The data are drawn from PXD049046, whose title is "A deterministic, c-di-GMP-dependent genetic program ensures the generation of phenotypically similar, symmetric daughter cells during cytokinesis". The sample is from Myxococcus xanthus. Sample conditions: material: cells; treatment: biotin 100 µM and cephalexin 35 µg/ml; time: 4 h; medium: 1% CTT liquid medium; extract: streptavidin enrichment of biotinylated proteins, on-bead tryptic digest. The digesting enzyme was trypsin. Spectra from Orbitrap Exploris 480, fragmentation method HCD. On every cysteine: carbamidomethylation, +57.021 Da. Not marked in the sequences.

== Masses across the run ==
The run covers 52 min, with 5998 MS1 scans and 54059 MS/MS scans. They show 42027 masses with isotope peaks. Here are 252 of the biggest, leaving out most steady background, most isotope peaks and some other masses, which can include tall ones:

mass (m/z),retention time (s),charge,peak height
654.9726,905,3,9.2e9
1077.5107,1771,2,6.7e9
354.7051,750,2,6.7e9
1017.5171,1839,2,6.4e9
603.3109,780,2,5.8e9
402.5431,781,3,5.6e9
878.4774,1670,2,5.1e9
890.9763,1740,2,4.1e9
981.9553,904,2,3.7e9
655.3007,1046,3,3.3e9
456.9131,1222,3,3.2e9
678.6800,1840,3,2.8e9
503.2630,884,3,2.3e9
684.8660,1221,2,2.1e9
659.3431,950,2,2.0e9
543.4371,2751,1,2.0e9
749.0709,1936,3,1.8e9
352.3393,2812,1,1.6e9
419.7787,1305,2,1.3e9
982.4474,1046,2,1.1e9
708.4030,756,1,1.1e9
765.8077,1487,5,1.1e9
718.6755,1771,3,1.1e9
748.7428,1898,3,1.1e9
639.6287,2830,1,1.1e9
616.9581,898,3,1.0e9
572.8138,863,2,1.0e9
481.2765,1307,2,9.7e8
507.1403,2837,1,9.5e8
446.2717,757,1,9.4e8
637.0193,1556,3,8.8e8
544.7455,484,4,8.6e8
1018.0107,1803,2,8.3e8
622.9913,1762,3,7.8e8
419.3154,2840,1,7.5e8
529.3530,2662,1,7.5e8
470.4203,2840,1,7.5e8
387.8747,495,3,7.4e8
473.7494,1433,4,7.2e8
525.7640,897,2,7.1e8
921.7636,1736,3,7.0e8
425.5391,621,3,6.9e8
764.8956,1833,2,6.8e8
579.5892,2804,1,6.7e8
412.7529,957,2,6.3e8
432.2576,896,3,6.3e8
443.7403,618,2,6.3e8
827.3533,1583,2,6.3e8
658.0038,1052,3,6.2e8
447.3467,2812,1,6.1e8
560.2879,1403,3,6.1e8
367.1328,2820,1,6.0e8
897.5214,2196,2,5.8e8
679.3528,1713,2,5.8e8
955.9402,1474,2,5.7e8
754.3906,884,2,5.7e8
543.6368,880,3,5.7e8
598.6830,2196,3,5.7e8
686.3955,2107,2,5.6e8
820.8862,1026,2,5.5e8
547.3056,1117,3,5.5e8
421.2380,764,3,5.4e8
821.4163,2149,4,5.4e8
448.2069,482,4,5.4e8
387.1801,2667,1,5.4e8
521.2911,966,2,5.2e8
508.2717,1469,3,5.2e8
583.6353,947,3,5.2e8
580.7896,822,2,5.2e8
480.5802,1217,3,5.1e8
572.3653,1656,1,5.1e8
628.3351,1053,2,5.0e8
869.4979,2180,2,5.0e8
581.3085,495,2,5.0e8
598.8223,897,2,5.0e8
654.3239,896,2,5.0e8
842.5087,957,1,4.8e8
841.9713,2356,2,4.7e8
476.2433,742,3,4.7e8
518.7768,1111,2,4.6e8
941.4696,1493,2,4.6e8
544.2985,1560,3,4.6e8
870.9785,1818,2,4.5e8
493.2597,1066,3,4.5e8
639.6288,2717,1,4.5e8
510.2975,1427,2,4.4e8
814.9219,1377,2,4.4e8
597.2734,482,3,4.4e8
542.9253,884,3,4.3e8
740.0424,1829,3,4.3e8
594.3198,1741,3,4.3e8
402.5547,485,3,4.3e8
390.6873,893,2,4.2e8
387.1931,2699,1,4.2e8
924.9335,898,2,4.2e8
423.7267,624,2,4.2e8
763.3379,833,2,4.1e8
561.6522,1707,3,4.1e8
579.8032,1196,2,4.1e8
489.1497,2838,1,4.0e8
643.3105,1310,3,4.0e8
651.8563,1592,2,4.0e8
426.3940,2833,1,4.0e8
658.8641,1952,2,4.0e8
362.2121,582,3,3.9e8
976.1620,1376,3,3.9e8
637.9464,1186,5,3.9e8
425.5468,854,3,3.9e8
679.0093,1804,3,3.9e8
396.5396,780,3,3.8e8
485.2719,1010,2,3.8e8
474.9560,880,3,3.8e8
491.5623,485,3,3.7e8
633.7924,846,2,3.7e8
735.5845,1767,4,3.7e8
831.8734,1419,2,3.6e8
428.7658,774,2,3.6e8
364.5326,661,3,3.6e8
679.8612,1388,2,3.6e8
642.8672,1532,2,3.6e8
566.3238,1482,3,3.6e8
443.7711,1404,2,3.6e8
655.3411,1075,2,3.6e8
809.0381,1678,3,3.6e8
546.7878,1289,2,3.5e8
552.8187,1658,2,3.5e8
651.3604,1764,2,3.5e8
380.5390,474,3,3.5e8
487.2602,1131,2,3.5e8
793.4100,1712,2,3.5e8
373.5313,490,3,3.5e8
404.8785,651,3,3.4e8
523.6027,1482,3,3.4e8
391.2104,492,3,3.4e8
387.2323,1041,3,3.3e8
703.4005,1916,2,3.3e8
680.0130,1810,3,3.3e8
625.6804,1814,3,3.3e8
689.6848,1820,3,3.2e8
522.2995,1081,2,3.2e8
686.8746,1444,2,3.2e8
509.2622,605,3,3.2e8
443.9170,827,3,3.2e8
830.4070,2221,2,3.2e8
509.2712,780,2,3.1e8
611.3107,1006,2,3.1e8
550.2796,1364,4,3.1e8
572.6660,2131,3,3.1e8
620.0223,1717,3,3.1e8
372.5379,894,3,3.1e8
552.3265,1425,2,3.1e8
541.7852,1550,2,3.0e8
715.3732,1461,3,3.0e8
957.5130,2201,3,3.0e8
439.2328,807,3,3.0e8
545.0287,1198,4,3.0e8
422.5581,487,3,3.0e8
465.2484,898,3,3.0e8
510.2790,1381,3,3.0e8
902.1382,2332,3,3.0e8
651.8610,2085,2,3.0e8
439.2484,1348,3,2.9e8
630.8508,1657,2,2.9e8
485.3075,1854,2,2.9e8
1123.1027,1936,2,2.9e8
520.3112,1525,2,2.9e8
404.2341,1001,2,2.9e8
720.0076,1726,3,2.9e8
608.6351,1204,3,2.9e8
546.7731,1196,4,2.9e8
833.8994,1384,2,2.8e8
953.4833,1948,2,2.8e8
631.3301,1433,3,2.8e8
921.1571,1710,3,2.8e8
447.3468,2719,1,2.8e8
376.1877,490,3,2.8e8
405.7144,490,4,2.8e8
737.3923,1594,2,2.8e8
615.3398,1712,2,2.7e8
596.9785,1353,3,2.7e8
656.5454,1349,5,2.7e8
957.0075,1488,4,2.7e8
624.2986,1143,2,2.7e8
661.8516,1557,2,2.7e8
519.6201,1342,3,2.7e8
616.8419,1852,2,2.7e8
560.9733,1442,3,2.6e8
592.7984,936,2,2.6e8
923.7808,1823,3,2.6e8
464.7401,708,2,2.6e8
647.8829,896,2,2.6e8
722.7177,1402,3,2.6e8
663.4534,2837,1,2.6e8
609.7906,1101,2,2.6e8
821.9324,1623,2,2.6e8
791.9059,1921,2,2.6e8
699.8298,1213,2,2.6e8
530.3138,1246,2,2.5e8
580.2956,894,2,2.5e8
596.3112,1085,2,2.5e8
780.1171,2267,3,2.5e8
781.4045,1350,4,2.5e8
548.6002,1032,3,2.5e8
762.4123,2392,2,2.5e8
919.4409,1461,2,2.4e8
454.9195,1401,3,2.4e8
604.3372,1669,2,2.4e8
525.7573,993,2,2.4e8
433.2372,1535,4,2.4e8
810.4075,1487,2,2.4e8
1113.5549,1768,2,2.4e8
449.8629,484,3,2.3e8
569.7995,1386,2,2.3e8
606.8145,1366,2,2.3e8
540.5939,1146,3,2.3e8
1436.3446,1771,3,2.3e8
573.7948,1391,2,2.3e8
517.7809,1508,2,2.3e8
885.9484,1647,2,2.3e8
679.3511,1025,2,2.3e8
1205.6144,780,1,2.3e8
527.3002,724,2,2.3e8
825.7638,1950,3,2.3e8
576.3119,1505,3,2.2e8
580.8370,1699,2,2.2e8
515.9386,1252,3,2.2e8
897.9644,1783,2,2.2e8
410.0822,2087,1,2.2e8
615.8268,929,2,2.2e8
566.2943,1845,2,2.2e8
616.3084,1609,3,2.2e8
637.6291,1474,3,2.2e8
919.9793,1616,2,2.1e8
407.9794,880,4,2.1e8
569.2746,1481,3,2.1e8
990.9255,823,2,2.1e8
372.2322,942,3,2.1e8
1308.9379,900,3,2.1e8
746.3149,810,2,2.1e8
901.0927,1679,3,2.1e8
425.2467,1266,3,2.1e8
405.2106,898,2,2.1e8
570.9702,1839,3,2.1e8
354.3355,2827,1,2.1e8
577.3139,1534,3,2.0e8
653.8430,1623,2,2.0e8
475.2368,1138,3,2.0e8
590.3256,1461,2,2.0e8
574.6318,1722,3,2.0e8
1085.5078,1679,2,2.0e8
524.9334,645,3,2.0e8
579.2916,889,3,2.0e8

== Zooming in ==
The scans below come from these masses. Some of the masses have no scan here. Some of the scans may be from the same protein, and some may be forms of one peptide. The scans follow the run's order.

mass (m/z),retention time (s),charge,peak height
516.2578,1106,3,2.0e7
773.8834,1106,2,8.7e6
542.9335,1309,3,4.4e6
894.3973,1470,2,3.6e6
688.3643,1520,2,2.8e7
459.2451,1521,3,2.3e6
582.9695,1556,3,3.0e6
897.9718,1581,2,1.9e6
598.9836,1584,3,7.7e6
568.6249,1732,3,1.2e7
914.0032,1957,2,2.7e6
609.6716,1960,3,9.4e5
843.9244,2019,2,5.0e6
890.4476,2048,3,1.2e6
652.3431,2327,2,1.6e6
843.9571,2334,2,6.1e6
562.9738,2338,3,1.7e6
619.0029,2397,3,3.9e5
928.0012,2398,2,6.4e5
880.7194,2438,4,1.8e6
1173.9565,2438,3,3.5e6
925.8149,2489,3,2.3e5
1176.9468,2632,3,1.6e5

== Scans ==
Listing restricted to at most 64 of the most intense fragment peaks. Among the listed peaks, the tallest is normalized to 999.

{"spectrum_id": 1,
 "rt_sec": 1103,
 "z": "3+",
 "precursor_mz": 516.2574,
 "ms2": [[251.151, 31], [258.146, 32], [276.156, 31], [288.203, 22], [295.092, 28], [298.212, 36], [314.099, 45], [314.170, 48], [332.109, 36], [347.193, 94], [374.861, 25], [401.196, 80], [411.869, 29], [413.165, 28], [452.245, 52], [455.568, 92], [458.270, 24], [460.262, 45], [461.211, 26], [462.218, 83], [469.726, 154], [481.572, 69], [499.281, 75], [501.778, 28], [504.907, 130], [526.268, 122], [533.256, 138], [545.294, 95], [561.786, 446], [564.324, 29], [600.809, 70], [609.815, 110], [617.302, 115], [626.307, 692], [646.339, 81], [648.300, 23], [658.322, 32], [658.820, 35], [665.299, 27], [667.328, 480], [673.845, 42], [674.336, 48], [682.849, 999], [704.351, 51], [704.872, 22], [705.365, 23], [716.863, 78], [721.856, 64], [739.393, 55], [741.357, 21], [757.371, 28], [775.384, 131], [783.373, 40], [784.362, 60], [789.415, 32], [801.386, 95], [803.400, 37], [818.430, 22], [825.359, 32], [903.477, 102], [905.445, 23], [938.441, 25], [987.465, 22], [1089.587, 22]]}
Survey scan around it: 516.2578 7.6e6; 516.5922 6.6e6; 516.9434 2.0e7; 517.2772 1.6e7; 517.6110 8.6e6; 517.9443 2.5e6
Peaks accounted for: 276.156: y2+ +EK; 347.193: y3+ +A; 462.218: y4+ +D; 533.256: y5+ +A; 646.339: y6+ +L; 775.384: y7+ +E; 903.477: y8+ +K; 452.245: y8++; 501.778: y9++ +V; 1089.587: y10+ +S; 545.294: y10++; 609.815: y11++ +E; 667.328: y12++ +D; 716.863: y13++ +V; 258.146: y2-H2O+; 757.371: y7-H2O+; 600.809: y11-H2O++; 658.322: y12-H2O++; 658.820: y12-NH3++; 314.099: internal DES-H2O; 314.170: internal ELA; 332.109: internal DES
ID: NVDESVKELADAEK, high, 99%
Probably co-isolated: ALLEAIHPEDRER (3+), giving 298.212: b3+; 460.262: y3+; 801.386: y6+; 938.441: y7+

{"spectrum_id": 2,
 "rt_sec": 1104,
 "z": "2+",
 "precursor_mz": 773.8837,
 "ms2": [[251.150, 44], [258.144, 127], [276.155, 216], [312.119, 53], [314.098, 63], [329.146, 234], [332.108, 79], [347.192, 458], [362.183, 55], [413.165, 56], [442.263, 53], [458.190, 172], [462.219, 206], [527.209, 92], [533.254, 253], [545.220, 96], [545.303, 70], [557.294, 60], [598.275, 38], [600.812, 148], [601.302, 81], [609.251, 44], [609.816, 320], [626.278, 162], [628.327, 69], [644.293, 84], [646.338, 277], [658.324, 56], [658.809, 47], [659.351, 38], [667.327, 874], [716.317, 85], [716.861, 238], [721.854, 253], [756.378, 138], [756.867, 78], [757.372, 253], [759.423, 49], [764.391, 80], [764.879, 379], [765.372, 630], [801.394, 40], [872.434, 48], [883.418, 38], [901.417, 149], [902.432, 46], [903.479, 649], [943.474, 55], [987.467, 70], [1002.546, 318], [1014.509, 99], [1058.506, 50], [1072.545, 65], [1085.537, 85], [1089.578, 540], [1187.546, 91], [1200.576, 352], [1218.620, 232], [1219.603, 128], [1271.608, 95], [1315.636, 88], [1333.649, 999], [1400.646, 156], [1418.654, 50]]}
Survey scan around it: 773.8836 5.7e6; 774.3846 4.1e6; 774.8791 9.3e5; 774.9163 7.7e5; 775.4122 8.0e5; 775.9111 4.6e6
The same neutral mass as scan 1, in a different charge state and at about the same time. Recurring here: that scan's y4+, y5+, y6+, y8+, y10+, y11++, y12++ and y13++.
Peaks accounted for: 276.155: y2+ +EK; 347.192: y3+ +A; 462.219: y4+ +D; 533.254: y5+ +A; 646.338: y6+ +L; 903.479: y8+ +KE; 1002.546: y9+ +V; 1089.578: y10+ +S; 1218.620: y11+ +E; 609.816: y11++; 1333.649: y12+ +D; 667.327: y12++; 716.861: y13++ +V; 329.146: b3+ +NVD; 458.190: b4+ +E; 545.220: b5+ +S; 644.293: b6+ +V; 901.417: b8+ +KE; 1014.509: b9+ +L; 1085.537: b10+ +A; 1200.576: b11+ +D; 1271.608: b12+ +A; 1400.646: b13+ +E; 258.144: y2-H2O+; 628.327: y6-H2O+; 757.372: y7-H2O+; 1072.545: y10-NH3+; 600.812: y11-H2O++; 601.302: y11-NH3++; 1315.636: y12-H2O+; 658.324: y12-H2O++; 658.809: y12-NH3++; 312.119: b3-NH3+; 527.209: b5-H2O+; 626.278: b6-H2O+; 883.418: b8-H2O+; 764.879: parent-H2O++; 765.372: parent-NH3++; 314.098: internal DES-H2O; 332.108: internal DES; 442.263: internal KELA
ID: NVDESVKELADAEK, high, 99%

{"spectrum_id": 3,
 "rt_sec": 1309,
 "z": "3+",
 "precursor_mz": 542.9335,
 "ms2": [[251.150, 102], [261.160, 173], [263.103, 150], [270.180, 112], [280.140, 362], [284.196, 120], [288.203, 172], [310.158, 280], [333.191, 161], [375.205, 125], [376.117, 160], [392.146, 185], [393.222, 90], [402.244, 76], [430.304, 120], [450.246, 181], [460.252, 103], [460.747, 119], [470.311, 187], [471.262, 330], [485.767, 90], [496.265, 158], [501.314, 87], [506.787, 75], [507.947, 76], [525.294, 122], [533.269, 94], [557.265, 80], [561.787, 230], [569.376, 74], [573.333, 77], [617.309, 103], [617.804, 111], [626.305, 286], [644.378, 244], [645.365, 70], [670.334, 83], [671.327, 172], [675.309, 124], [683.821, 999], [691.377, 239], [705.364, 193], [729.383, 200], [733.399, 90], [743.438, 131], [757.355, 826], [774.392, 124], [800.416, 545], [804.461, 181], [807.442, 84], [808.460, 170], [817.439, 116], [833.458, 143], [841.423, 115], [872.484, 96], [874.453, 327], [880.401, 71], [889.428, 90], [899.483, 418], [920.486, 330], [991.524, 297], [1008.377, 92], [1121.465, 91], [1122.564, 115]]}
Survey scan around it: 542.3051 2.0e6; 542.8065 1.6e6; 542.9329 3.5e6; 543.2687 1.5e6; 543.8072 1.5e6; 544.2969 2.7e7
Peaks accounted for: 430.304: y4+; 705.364: y6+ +CD; 833.458: y7+ +K; 920.486: y8+ +S; 460.747: y8++; 991.524: y9+ +A; 496.265: y9++; 1122.564: y10+ +M; 561.787: y10++; 626.305: y11++ +E; 683.821: y12++ +D; 757.355: y13++ +F; 261.160: b2+ +LF; 675.309: y12-NH3++; 284.196: internal ALV; 376.117: internal DEM; 392.146: internal FDE
ID: LFDEMASKCDALVK, high, 99%

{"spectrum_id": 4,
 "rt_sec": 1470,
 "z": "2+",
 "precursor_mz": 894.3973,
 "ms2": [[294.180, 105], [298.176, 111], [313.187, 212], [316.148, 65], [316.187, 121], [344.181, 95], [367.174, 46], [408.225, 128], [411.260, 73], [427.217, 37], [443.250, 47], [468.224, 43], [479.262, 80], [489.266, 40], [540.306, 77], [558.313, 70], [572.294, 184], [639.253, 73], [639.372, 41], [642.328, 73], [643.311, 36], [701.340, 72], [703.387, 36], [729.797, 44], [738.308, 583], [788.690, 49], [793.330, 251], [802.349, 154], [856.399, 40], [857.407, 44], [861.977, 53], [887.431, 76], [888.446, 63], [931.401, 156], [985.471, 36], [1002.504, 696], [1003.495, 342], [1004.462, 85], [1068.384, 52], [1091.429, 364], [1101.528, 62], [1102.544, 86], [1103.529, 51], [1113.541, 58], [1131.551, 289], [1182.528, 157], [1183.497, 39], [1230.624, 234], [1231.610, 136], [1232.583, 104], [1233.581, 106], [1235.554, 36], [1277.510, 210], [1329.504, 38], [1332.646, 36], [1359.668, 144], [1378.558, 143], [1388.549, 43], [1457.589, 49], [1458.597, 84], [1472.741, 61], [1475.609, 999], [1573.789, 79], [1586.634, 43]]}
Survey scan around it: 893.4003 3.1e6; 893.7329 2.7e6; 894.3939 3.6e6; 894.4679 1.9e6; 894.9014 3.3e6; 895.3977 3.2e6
Peaks accounted for: 294.180: y2+ +FK; 408.225: y3+ +N; 479.262: y4+ +A; 642.328: y5+ +Y; 802.349: y6+ +C; 931.401: y7+ +E; 1091.429: y8+ +C; 1277.510: y9+ +W; 639.253: y9++; 1378.558: y10+ +T; 1475.609: y11+ +P; 738.308: y11++; 313.187: b3+ +LAQ; 857.407: b7+; 1457.589: y11-H2O+; 1458.597: y11-NH3+; 729.797: y11-NH3++; 1586.634: y12-NH3+; 793.330: y12-H2O++
ID: LAQPTWCECYANFK, high, 99%
Probably co-isolated: SLDPSEENSGGCLVMVDSVEPYHR (3+), giving 316.148: b3+; 572.294: y4+; 701.340: y5+; 1101.528: y9+; 1232.583: y10+

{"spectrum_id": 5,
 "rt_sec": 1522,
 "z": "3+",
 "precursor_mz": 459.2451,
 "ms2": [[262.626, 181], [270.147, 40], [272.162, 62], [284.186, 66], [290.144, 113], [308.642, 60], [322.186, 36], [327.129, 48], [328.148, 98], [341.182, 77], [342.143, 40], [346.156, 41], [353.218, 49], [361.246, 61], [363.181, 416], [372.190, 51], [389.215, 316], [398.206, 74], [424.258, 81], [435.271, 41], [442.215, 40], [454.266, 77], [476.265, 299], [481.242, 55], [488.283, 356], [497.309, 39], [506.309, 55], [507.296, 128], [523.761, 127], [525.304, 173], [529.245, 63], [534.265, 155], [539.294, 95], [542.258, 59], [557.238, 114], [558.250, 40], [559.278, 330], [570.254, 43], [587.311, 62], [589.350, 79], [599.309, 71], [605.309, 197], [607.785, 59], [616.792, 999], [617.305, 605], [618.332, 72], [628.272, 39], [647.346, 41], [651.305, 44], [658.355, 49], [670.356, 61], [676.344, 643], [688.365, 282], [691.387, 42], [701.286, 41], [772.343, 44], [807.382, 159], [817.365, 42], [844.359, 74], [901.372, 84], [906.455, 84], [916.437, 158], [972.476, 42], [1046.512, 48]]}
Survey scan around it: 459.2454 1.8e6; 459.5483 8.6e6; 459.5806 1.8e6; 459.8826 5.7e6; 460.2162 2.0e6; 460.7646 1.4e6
Peaks accounted for: 290.144: y2+ +DR; 389.215: y3+ +V; 488.283: y4+ +V; 270.147: b3+ +TPA; 341.182: b4+ +A; 454.266: b5+ +L; 525.304: b6+ +A; 688.365: b7+ +Y; 372.190: y3-NH3+; 599.309: y5-H2O+; 507.296: b6-H2O+; 670.356: b7-H2O+; 497.309: a6+; 353.218: internal PAAL; 424.258: internal PAALA
ID: TPAALAYAEVVDR, high, 99%

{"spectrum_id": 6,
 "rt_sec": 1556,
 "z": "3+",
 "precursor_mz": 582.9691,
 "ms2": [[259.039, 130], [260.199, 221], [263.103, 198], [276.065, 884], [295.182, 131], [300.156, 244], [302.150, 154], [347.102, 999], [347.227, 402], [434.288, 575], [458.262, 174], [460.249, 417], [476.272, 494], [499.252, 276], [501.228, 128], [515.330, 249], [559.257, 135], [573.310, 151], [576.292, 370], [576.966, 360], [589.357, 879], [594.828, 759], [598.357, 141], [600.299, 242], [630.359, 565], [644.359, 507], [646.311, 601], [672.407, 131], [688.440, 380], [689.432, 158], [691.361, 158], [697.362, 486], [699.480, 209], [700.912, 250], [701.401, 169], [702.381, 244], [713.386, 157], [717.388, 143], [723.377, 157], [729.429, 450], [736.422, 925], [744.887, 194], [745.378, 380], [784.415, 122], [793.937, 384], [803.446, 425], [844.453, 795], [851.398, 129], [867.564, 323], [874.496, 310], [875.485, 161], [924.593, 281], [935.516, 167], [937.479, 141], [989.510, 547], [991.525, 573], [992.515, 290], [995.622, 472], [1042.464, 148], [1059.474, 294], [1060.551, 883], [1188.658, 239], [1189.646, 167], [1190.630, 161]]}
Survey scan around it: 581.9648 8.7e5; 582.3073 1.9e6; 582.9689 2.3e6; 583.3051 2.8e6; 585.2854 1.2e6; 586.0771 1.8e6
Peaks accounted for: 260.199: y2+ +IK; 347.227: y3+ +S; 476.272: y4+ +E; 589.357: y5+ +L; 295.182: y5++; 803.446: y7+ +DV; 874.496: y8+ +A; 989.510: y9+ +D; 1060.551: y10+ +A; 1188.658: y11+ +K; 594.828: y11++; 644.359: y12++ +V; 700.912: y13++ +L; 736.422: y14++ +A; 793.937: y15++ +D; 276.065: b2+ +CD; 347.102: b3+ +A; 559.257: b5+ +LV; 1059.474: b10+; 458.262: y4-H2O+; 1042.464: b10-NH3+; 576.966: parent-H2O+++; 300.156: internal DAL
ID: CDALVKADADVLESIK, low, 50%; or CDALVKADADVIESIK, low, 50%
I/L variants: identical fragment masses.

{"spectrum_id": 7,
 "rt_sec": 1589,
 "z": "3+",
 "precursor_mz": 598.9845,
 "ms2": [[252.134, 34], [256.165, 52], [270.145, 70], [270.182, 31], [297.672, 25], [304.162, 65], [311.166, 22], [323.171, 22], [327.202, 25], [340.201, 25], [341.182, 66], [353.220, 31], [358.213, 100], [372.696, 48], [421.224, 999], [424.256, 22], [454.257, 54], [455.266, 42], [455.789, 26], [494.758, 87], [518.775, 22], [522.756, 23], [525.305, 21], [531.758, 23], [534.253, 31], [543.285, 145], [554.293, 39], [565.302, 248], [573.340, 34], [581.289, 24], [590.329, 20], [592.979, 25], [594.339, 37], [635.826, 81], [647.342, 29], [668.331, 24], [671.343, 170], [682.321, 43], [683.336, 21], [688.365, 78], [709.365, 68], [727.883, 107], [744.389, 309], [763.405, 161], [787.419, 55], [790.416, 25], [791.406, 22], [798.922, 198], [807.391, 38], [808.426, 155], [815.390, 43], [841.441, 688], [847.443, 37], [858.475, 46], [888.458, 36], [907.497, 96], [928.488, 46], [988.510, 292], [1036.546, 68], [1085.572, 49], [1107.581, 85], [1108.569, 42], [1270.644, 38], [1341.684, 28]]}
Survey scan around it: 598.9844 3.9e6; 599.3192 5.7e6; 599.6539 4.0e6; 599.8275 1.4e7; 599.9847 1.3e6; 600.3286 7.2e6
Relative to scan 5, the neutral mass is about 419.22 Da heavier. The peaks in common include that scan's b3+, b4+, b6+ and b7+. Moved by the same mass: scan 5's y2+ to 709.365 (y5+ here), y3+ to 808.426 (y6+ here), y4+ to 907.497 (y7+ here).
Peaks accounted for: 594.339: y4+; 297.672: y4++; 709.365: y5+ +D; 808.426: y6+ +V; 907.497: y7+ +V; 1036.546: y8+ +E; 518.775: y8++; 1107.581: y9+ +A; 554.293: y9++; 1270.644: y10+ +Y; 635.826: y10++; 1341.684: y11+ +A; 671.343: y11++; 727.883: y12++ +L; 763.405: y13++ +A; 798.922: y14++ +A; 847.443: y15++ +P; 565.302: y15+++; 270.145: b3+ +TPA; 341.182: b4+ +A; 525.305: b6+ +LA; 688.365: b7+ +Y; 888.458: b9+ +AE; 790.416: y6-H2O+; 791.406: y6-NH3+; 252.134: b3-H2O+; 323.171: b4-H2O+; 592.979: parent-H2O+++; 256.165: internal AAL; 327.202: internal AALA; 353.220: internal PAAL; 424.256: internal PAALA
ID: TPAALAYAEVVDRYQK, high, 99%
Probably co-isolated: LPFPPLTEER (2+), giving 304.162: y2+; 358.213: b3+; 455.266: b4+; 534.253: y4+; 744.389: y6+; 841.441: y7+; 988.510: y8+

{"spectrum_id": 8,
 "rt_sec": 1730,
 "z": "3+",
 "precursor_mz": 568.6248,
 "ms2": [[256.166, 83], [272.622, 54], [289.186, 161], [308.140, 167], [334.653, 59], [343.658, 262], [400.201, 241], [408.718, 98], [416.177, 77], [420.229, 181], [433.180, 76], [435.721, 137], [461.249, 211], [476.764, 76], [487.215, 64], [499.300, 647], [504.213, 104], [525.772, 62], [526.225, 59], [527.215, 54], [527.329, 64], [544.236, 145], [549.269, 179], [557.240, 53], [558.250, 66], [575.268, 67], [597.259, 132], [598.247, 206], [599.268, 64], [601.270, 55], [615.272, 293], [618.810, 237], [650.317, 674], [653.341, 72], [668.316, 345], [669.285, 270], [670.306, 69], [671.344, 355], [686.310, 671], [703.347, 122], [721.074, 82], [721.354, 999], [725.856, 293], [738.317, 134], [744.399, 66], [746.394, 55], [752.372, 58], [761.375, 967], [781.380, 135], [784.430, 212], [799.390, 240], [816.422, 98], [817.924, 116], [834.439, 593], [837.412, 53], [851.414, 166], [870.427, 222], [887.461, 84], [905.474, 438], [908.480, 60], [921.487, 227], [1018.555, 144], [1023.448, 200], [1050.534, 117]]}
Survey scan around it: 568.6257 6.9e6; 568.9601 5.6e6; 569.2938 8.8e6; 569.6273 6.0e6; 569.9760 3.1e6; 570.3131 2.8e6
Peaks accounted for: 289.186: y3+ +AAK; 420.229: y4+ +M; 549.269: y5+ +E; 650.317: y6+ +T; 721.354: y7+ +A; 834.439: y8+ +L; 905.474: y9+ +A; 1018.555: y10+ +L; 416.177: b4+; 544.236: b5+ +Q; 615.272: b6+ +A; 686.310: b7+ +A; 799.390: b8+ +L; 870.427: b9+ +A; 703.347: y7-H2O+; 816.422: y8-H2O+; 408.718: y8-H2O++; 887.461: y9-H2O+; 526.225: b5-H2O+; 597.259: b6-H2O+; 598.247: b6-NH3+; 669.285: b7-NH3+; 781.380: b8-H2O+
ID: QATDQAALALATEMAAK, high, 99%
Probably co-isolated: ALADVWEHLGDPVQR (3+), giving 256.166: b3+; 499.300: y4+; 671.344: y6+; 784.430: y7+; 921.487: y8+; 1050.534: y9+

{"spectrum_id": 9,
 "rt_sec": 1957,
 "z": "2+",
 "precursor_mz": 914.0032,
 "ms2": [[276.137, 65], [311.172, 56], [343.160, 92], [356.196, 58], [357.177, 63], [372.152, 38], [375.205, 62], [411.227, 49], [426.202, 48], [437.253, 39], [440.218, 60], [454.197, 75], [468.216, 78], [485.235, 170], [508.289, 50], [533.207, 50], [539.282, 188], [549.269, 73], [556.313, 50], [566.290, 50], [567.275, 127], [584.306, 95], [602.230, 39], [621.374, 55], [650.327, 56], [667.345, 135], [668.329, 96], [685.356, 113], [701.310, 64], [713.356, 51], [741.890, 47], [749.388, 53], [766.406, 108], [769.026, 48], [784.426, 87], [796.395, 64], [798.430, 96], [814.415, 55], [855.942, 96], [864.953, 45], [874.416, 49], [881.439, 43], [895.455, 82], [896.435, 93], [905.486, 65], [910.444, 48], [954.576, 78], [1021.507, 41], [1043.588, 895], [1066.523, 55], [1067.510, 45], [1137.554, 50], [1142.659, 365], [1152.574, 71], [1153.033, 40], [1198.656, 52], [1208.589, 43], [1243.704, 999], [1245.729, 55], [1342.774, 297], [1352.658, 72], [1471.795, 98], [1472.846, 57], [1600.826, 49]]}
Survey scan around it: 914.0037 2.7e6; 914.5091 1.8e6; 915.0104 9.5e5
Peaks accounted for: 437.253: y3+ +YVR; 508.289: y4+ +A; 621.374: y5+ +L; 1043.588: y9+; 1142.659: y10+ +V; 1243.704: y11+ +T; 1342.774: y12+ +V; 1471.795: y13+ +E; 356.196: b4+; 485.235: b5+ +E; 584.306: b6+ +V; 685.356: b7+ +T; 784.426: b8+ +V; 468.216: b5-NH3+; 566.290: b6-H2O+; 567.275: b6-NH3+; 667.345: b7-H2O+; 668.329: b7-NH3+; 766.406: b8-H2O+; 895.455: b9-H2O+; 896.435: b9-NH3+; 556.313: a6+; 905.486: parent-NH3++; 343.160: internal NEV; 357.177: internal LNE
ID: GALNEVTVEPPVLAYVR, high, 99%

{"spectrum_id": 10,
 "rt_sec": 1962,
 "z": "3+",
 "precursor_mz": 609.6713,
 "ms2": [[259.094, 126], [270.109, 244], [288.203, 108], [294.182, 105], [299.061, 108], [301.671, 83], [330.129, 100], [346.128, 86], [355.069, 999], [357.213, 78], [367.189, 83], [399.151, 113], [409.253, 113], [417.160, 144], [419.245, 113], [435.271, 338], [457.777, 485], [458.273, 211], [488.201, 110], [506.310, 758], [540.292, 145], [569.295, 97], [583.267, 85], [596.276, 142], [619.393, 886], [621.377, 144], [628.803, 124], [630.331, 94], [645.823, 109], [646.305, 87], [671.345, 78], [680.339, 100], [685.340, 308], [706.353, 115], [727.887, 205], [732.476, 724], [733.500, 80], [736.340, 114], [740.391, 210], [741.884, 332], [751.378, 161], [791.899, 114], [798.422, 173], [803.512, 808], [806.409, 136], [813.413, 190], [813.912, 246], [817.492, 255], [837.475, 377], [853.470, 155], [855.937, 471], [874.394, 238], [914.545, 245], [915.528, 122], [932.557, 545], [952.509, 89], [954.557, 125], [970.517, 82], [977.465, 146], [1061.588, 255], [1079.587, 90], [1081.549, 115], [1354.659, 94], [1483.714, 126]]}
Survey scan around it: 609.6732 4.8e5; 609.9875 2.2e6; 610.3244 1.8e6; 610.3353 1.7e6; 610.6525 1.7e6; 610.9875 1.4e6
Peaks accounted for: 621.377: y5+; 817.492: y7+ +PV; 409.253: y7++; 914.545: y8+ +P; 457.777: y8++; 685.340: b7+; 727.887: y13-NH3++
ID: GALNEVTVEPPVLAYVR, fairly high, 90%
Probably co-isolated: ASEEALLAFIR (2+), giving 288.203: y2+; 417.160: b4+; 435.271: y3+; 488.201: b5+; 506.310: y4+; 619.393: y5+; 732.476: y6+; 803.512: y7+; 932.557: y8+

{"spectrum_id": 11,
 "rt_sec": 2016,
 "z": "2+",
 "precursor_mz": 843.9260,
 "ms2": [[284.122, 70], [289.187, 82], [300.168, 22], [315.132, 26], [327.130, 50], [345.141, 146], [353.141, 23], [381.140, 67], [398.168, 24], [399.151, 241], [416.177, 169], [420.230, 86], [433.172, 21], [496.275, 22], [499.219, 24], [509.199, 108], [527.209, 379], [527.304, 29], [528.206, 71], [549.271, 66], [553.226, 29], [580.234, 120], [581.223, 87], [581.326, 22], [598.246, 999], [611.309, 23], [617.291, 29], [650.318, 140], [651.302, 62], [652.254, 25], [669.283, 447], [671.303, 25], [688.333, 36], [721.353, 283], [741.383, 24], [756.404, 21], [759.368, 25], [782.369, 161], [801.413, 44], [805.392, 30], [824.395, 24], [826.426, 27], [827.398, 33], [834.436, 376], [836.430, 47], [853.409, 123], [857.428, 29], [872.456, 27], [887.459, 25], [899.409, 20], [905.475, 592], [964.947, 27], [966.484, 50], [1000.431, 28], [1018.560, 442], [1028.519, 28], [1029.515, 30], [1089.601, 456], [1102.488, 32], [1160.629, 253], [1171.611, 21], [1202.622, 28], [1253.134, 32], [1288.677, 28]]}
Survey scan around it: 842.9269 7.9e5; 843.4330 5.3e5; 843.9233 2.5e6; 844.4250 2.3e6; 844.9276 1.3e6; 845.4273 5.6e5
Against scan 8, the neutral mass is about 17.02 Da lighter. Shared peaks include scan 8's y3+, y4+, y5+, y6+, y7+, y8+, y9+ and y10+. Moved by the same mass: scan 8's b5+ to 527.209, b6+ to 598.246, b7+ to 669.283, b8+ to 782.369, b9+ to 853.409.
Peaks accounted for: 289.187: y3+ +AAK; 420.230: y4+ +M; 549.271: y5+ +E; 650.318: y6+ +T; 721.353: y7+ +A; 834.436: y8+ +L; 905.475: y9+ +A; 1018.560: y10+ +L; 1089.601: y11+ +A; 1160.629: y12+ +A; 1288.677: y13+ +Q; 284.122: b3+ +(pyro)-QAT; 399.151: b4+ +D; 527.209: b5+ +Q; 598.246: b6+ +A; 669.283: b7+ +A; 782.369: b8+ +L; 853.409: b9+ +A; 966.484: b10+ +L; 887.459: y9-H2O+; 381.140: b4-H2O+; 509.199: b5-H2O+; 580.234: b6-H2O+; 581.223: b6-NH3+; 652.254: b7-NH3+; 315.132: internal DQA; 327.130: internal TDQ-H2O; 345.141: internal TDQ; 416.177: internal ATDQ; 433.172: internal ATEM
ID: (pyro)-QATDQAALALATEMAAK, fairly high, 90%

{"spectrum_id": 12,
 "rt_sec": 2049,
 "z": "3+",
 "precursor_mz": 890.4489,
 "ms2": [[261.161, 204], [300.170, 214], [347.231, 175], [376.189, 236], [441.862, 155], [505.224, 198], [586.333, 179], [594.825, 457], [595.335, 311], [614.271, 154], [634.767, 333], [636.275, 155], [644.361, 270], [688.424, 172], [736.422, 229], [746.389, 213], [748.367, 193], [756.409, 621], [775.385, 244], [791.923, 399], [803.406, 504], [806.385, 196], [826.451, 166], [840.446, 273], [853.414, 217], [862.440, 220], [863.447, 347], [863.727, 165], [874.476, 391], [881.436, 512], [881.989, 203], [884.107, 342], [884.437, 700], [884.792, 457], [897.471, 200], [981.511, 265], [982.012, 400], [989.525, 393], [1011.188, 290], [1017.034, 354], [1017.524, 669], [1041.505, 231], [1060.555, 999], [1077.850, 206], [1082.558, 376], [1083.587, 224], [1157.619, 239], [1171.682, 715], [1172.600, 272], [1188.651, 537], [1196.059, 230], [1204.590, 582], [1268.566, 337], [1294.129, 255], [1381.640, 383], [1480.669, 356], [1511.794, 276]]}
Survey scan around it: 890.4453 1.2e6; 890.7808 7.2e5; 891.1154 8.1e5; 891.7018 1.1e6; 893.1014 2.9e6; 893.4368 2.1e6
Peaks accounted for: 347.231: y3+ +SIK; 688.424: y6+ +VLE; 874.476: y8+ +AD; 989.525: y9+ +D; 1060.555: y10+ +A; 1188.651: y11+ +K; 594.825: y11++; 644.361: y12++ +V; 736.422: y14++ +AL; 981.511: y18++; 1017.034: y19++ +A; 1082.558: y20++ +M; 1204.590: y22++ +DE; 261.161: b2+ +LF; 376.189: b3+ +D; 505.224: b4+ +E; 636.275: b5+ +M; 634.767: b11++; 1381.640: b12+ +L; 1480.669: b13+ +V; 1196.059: b22-H2O++; 884.107: parent-H2O+++; 884.437: parent-NH3+++; 982.012: y18++ M+1
ID: LFDEMASKCDALVKADADVLESIK selected as M+1, low, 50%; or LFDEMASKCDALVKADADVIESIK selected as M+1, low, 50%
I/L variants: identical fragment masses.

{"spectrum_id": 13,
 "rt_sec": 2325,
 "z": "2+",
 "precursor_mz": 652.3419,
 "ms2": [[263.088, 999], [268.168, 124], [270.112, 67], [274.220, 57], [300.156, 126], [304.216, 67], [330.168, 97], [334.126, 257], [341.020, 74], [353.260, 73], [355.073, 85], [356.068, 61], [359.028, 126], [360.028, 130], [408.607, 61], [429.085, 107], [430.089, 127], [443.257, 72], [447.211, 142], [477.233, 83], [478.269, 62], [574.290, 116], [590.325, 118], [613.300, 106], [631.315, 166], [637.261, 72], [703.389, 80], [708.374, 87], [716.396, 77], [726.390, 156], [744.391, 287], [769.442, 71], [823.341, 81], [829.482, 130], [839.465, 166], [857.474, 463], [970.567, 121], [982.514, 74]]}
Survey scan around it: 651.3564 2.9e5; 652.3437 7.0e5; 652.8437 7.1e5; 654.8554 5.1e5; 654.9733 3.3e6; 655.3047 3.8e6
Peaks accounted for: 263.088: y2+ +DE; 334.126: y3+ +A; 447.211: y4+ +L; 268.168: b3+ +GPI; 631.315: b6+ +FTD; 744.391: b7+ +L; 857.474: b8+ +L; 970.567: b9+ +L; 613.300: b6-H2O+; 726.390: b7-H2O+; 839.465: b8-H2O+; 716.396: a7+; 829.482: a8+; 300.156: internal LAD; 330.168: internal TDL; 574.290: internal PIFTD
ID: GPIFTDLLLADE, high, 99%

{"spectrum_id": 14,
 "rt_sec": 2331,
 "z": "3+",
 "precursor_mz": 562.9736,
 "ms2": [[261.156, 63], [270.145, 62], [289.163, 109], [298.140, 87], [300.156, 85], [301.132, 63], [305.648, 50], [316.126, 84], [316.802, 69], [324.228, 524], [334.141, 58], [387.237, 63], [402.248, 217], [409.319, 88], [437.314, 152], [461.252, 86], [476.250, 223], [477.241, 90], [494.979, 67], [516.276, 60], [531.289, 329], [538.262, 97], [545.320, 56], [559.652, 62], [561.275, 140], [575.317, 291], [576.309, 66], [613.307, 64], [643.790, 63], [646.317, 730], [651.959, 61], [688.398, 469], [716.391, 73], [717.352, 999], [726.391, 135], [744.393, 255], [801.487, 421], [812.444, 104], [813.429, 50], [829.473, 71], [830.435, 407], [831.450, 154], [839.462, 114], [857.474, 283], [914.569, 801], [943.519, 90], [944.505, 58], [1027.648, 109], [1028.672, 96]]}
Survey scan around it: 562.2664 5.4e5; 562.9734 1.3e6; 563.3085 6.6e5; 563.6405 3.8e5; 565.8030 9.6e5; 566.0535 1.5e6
Relative to scan 13, the neutral mass is about 383.23 Da heavier. The peaks in common include that scan's b7+ and b8+. Moved by the same mass: that scan's y2+ to 646.317 (y5+ here), y3+ to 717.352 (y6+ here), y4+ to 830.435 (y7+ here).
Peaks accounted for: 289.163: y2+ +NR; 402.248: y3+ +I; 531.289: y4+ +E; 646.317: y5+ +D; 717.352: y6+ +A; 830.435: y7+ +L; 943.519: y8+ +L; 516.276: b5+; 744.393: b7+ +DL; 857.474: b8+ +L; 613.307: b6-H2O+; 726.391: b7-H2O+; 839.462: b8-H2O+; 300.156: internal LAD
ID: GPIFTDLLLADEINR, high, 99%

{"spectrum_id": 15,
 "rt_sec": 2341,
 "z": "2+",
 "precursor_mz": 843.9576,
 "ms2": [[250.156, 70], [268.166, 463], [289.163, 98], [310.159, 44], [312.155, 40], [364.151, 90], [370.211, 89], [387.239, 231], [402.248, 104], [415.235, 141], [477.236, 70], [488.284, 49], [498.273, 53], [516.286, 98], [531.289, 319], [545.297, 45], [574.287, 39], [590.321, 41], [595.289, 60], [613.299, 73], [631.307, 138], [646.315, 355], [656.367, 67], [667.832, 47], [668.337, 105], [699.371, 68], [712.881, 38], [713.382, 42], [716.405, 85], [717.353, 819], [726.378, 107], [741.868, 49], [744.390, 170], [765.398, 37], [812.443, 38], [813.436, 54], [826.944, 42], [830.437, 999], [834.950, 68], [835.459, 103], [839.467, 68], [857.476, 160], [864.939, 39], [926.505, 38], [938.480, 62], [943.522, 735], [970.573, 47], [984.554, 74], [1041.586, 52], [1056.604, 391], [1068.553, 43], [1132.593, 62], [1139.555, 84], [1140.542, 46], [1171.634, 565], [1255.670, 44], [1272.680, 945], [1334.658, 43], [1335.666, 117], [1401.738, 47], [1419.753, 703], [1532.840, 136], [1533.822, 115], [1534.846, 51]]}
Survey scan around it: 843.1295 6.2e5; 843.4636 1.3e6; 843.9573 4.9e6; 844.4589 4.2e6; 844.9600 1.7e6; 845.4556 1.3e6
The same neutral mass as scan 14, at another charge and at about the same time. The peaks in common include scan 14's b8+, y2+, y3+, y4+, y5+, y6+, y7+ and y8+.
Peaks accounted for: 289.163: y2+ +NR; 402.248: y3+ +I; 531.289: y4+ +E; 646.315: y5+ +D; 717.353: y6+ +A; 830.437: y7+ +L; 943.522: y8+ +L; 1056.604: y9+ +L; 1171.634: y10+ +D; 1272.680: y11+ +T; 1419.753: y12+ +F; 1532.840: y13+ +I; 268.166: b3+ +GPI; 415.235: b4+ +F; 516.286: b5+ +T; 631.307: b6+ +D; 744.390: b7+ +L; 857.476: b8+ +L; 970.573: b9+ +L; 1041.586: b10+ +A; 926.505: y8-NH3+; 1255.670: y11-NH3+; 1401.738: y12-H2O+; 250.156: b3-H2O+; 498.273: b5-H2O+; 613.299: b6-H2O+; 726.378: b7-H2O+; 839.467: b8-H2O+; 387.239: a4+; 488.284: a5+; 834.950: parent-H2O++; 364.151: internal FTD; 477.236: internal IFTD; 574.287: internal PIFTD; 835.459: parent-H2O++ M+1
ID: GPIFTDLLLADEINR, high, 99%

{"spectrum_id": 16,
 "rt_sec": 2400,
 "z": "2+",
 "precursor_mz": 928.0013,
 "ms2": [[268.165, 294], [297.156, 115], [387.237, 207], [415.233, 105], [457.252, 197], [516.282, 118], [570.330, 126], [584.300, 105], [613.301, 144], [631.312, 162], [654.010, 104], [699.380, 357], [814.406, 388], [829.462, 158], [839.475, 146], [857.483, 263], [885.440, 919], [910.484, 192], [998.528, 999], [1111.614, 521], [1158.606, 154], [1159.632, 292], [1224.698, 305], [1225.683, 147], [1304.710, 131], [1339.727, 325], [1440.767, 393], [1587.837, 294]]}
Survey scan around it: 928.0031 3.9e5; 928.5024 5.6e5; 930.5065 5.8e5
Compared with scan 15, this peptide measures about 168.09 Da heavier. The peaks in common include that scan's b3+, b4+, b5+, b6+ and b8+. Shifted by that mass: that scan's y2+ to 457.252 (y4+ here), y3+ to 570.330 (y5+ here), y4+ to 699.380 (y6+ here), y5+ to 814.406 (y7+ here), y6+ to 885.440 (y8+ here).
Peaks accounted for: 457.252: y4+; 570.330: y5+ +I; 699.380: y6+ +E; 814.406: y7+ +D; 885.440: y8+ +A; 998.528: y9+ +L; 1111.614: y10+ +L; 1224.698: y11+ +L; 1339.727: y12+ +D; 1440.767: y13+ +T; 1587.837: y14+ +F; 268.165: b3+ +GPI; 415.233: b4+ +F; 516.282: b5+ +T; 631.312: b6+ +D; 857.483: b8+ +LL; 613.301: b6-H2O+; 839.475: b8-H2O+; 387.237: a4+
ID: GPIFTDLLLADEINRAP, high, 99%

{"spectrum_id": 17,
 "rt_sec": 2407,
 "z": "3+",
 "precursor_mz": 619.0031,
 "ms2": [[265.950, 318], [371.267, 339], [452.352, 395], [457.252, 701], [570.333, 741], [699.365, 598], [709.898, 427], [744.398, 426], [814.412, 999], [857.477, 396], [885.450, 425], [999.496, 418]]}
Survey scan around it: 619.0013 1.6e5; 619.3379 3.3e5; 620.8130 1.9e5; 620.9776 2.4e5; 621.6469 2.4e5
The same neutral mass as scan 16, in a different charge state and at about the same time. Recurring here: that scan's b8+, y4+, y5+, y6+, y7+ and y8+.
Peaks accounted for: 457.252: y4+; 570.333: y5+ +I; 699.365: y6+ +E; 814.412: y7+ +D; 885.450: y8+ +A; 744.398: b7+; 857.477: b8+ +L
ID: GPIFTDLLLADEINRAP, fairly high, 90%

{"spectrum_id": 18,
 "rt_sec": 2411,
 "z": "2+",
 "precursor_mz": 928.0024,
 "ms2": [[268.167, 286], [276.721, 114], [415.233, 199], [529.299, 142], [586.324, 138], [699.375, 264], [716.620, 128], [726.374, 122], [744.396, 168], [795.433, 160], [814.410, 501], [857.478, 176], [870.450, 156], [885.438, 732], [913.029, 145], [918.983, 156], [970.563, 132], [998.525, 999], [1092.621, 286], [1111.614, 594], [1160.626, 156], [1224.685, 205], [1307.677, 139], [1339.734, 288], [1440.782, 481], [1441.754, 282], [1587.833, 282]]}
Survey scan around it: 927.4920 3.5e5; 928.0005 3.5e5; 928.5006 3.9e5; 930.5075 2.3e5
The same precursor as scan 16 and at about the same time. Recurring here: that scan's y7+, y8+, y9+, y10+, y11+, y12+, y13+ and y14+.
Peaks accounted for: 699.375: y6+; 814.410: y7+ +D; 885.438: y8+ +A; 998.525: y9+ +L; 1111.614: y10+ +L; 1224.685: y11+ +L; 1339.734: y12+ +D; 1440.782: y13+ +T; 1587.833: y14+ +F; 268.167: b3+ +GPI; 415.233: b4+ +F; 744.396: b7+ +TDL; 857.478: b8+ +L; 970.563: b9+ +L; 726.374: b7-H2O+; 918.983: parent-H2O++
ID: GPIFTDLLLADEINRAP, high, 99%

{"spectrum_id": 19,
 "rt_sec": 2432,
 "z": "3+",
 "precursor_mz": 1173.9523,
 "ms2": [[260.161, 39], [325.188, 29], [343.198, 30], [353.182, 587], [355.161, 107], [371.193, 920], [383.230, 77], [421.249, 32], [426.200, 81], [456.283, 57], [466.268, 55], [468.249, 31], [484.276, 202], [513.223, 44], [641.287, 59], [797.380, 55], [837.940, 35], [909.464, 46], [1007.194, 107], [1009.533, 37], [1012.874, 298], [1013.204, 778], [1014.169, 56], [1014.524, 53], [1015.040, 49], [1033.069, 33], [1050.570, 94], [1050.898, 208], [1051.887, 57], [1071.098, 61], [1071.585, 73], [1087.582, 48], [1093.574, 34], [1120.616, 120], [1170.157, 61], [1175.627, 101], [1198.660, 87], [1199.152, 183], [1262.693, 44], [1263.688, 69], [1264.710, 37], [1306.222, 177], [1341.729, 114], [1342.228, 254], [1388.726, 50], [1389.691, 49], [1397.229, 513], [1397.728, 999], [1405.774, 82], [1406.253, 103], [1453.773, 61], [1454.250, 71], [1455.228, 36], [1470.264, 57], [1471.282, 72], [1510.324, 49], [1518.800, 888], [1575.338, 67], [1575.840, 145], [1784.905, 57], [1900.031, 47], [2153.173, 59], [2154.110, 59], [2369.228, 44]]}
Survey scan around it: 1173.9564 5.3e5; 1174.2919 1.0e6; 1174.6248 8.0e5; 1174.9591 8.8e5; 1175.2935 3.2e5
Peaks accounted for: 1900.031: y16+; 1014.524: y18++ +GA; 1120.616: y20++ +VL; 1170.157: y21++ +V; 1198.660: y22++ +G; 1262.693: y23++ +Q; 1306.222: y24++ +S; 1341.729: y25++ +A; 1405.774: y26++ +Q; 1470.264: y27++ +E; 1518.800: y28++ +P; 1575.338: y29++ +L; 1050.570: y29+++; 371.193: b3+ +ELQ; 484.276: b4+ +L; 909.464: b8+; 1397.229: y26-NH3++; 353.182: b3-H2O+; 466.268: b4-H2O+; 343.198: a3+; 456.283: a4+; 325.188: internal PQV; 355.161: internal PEQ; 426.200: internal PEQA; 468.249: internal QLPE; 641.287: internal PEQASQ; 1050.898: y29+++ M+1; 1199.152: y22++ M+1; 1342.228: y25++ M+1; 1397.728: y26-NH3++ M+1; 1575.840: y29++ M+1
ID: ELQLPEQASQGVVLGALLTTRPQVMECLVDPK, fairly high, 90%

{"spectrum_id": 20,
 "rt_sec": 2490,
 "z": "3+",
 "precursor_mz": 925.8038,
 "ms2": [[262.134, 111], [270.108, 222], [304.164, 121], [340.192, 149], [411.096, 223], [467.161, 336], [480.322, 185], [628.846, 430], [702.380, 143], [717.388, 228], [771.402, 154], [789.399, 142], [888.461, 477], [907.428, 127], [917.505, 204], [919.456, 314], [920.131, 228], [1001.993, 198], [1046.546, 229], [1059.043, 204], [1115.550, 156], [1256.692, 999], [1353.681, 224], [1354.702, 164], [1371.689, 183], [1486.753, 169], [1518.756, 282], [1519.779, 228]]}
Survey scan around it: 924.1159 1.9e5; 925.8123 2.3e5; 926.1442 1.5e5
Peaks accounted for: none made
ID: unassigned

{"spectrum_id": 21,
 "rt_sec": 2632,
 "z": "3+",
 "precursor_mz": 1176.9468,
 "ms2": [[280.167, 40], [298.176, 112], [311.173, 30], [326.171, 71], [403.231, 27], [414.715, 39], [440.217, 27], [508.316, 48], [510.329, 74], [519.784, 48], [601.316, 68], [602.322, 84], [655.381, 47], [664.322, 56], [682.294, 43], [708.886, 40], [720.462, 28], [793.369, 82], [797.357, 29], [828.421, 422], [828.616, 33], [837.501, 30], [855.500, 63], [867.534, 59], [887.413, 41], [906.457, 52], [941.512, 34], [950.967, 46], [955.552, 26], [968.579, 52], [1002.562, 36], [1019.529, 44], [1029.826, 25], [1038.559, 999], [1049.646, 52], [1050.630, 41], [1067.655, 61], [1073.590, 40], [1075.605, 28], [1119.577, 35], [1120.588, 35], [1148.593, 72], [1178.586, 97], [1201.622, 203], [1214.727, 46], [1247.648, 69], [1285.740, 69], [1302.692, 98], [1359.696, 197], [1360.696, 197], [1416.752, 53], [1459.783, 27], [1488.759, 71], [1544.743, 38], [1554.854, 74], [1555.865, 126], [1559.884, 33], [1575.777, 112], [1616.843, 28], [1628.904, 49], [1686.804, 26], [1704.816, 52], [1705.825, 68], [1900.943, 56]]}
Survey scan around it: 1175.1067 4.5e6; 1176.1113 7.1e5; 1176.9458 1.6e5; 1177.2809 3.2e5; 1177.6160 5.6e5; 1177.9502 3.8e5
Peaks accounted for: 403.231: y3+ +LDR; 602.322: y5+ +AQ; 828.421: y7+ +PE; 414.715: y7++; 941.512: y8+ +L; 1038.559: y9+ +P; 519.784: y9++; 1201.622: y10+ +Y; 601.316: y10++; 1302.692: y11+ +T; 1359.696: y12+ +G; 1488.759: y13+ +E; 1575.777: y14+ +S; 1704.816: y15+ +E; 1900.943: y17+ +PV; 950.967: y17++; 510.329: b5+; 720.462: b7+ +PL; 867.534: b8+ +F; 968.579: b9+ +T; 1067.655: b10+ +V; 1214.727: b11+ +F; 1285.740: b12+ +A; 1628.904: b15+ +TQN; 1686.804: y15-H2O+; 1544.743: y28-H2O++; 1049.646: b10-H2O+; 280.167: internal PLS-H2O; 298.176: internal PLS; 311.173: internal NPV; 326.171: internal PVE; 440.217: internal NPVE; 508.316: internal PLSPL; 655.381: internal PLSPLF; 1360.696: y12+ M+1; 1705.825: y15+ M+1
ID: VLPLSPLFTVFATQNPVESEGTYPLPEAQLDR, high, 99%

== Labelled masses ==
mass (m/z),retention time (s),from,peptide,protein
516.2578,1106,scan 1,NVDESVKELADAEK,Lipoprotein (A0A7Y4IQ32)
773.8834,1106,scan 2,NVDESVKELADAEK,Lipoprotein (A0A7Y4IQ32)
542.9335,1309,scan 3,LFDEMASKCDALVK,Lipoprotein (A0A7Y4IQ32)
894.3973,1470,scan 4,LAQPTWCECYANFK,Lipoprotein (A0A7Y4IQ32)
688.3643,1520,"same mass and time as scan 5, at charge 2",TPAALAYAEVVDR,Lipoprotein (A0A7Y4IQ32)
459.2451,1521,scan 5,TPAALAYAEVVDR,Lipoprotein (A0A7Y4IQ32)
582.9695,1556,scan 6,CDALVKADADVLESIK (I or L uncertain),Lipoprotein (A0A7Y4IQ32)
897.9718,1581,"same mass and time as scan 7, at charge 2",TPAALAYAEVVDRYQK,Lipoprotein (A0A7Y4IQ32)
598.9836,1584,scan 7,TPAALAYAEVVDRYQK,Lipoprotein (A0A7Y4IQ32)
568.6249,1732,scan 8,QATDQAALALATEMAAK,Lipoprotein (A0A7Y4IQ32)
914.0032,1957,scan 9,GALNEVTVEPPVLAYVR,Transcriptional regulator (Q1D9H8)
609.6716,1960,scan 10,GALNEVTVEPPVLAYVR,Transcriptional regulator (Q1D9H8)
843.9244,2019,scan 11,(pyro)-QATDQAALALATEMAAK,Lipoprotein (A0A7Y4IQ32)
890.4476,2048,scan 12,LFDEMASKCDALVKADADVLESIK selected as M+1 (I or L uncertain),Lipoprotein (A0A7Y4IQ32)
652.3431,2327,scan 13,GPIFTDLLLADE,Transcriptional regulator (Q1D9H8)
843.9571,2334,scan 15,GPIFTDLLLADEINR,Transcriptional regulator (Q1D9H8)
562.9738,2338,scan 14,GPIFTDLLLADEINR,Transcriptional regulator (Q1D9H8)
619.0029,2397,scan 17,GPIFTDLLLADEINRAP,Transcriptional regulator (Q1D9H8)
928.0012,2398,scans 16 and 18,GPIFTDLLLADEINRAP,Transcriptional regulator (Q1D9H8)
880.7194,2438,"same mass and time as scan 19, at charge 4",ELQLPEQASQGVVLGALLTTRPQVMECLVDPK,Lipoprotein (A0A7Y4IQ32)
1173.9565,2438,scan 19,ELQLPEQASQGVVLGALLTTRPQVMECLVDPK,Lipoprotein (A0A7Y4IQ32)
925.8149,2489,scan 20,unknown,-
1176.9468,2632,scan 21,VLPLSPLFTVFATQNPVESEGTYPLPEAQLDR,Transcriptional regulator (Q1D9H8)

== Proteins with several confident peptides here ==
- Scans 1, 2, 3, 4, 5, 6, 7, 8, 11, 12 and 19: 9 peptides of Lipoprotein (HNV28_34015, A0A7Y4IQ32). These scans cover residues 53-84, 174-187, 292-307, 313-336, 339-355 and 370-383 of its 397 residues.
- Scans 9, 10, 13, 14, 15, 16, 17, 18 and 21: 5 peptides of Transcriptional regulator (MXAN_2475, Q1D9H8). These scans cover residues 112-128, 150-181 and 231-247 of its 332 residues.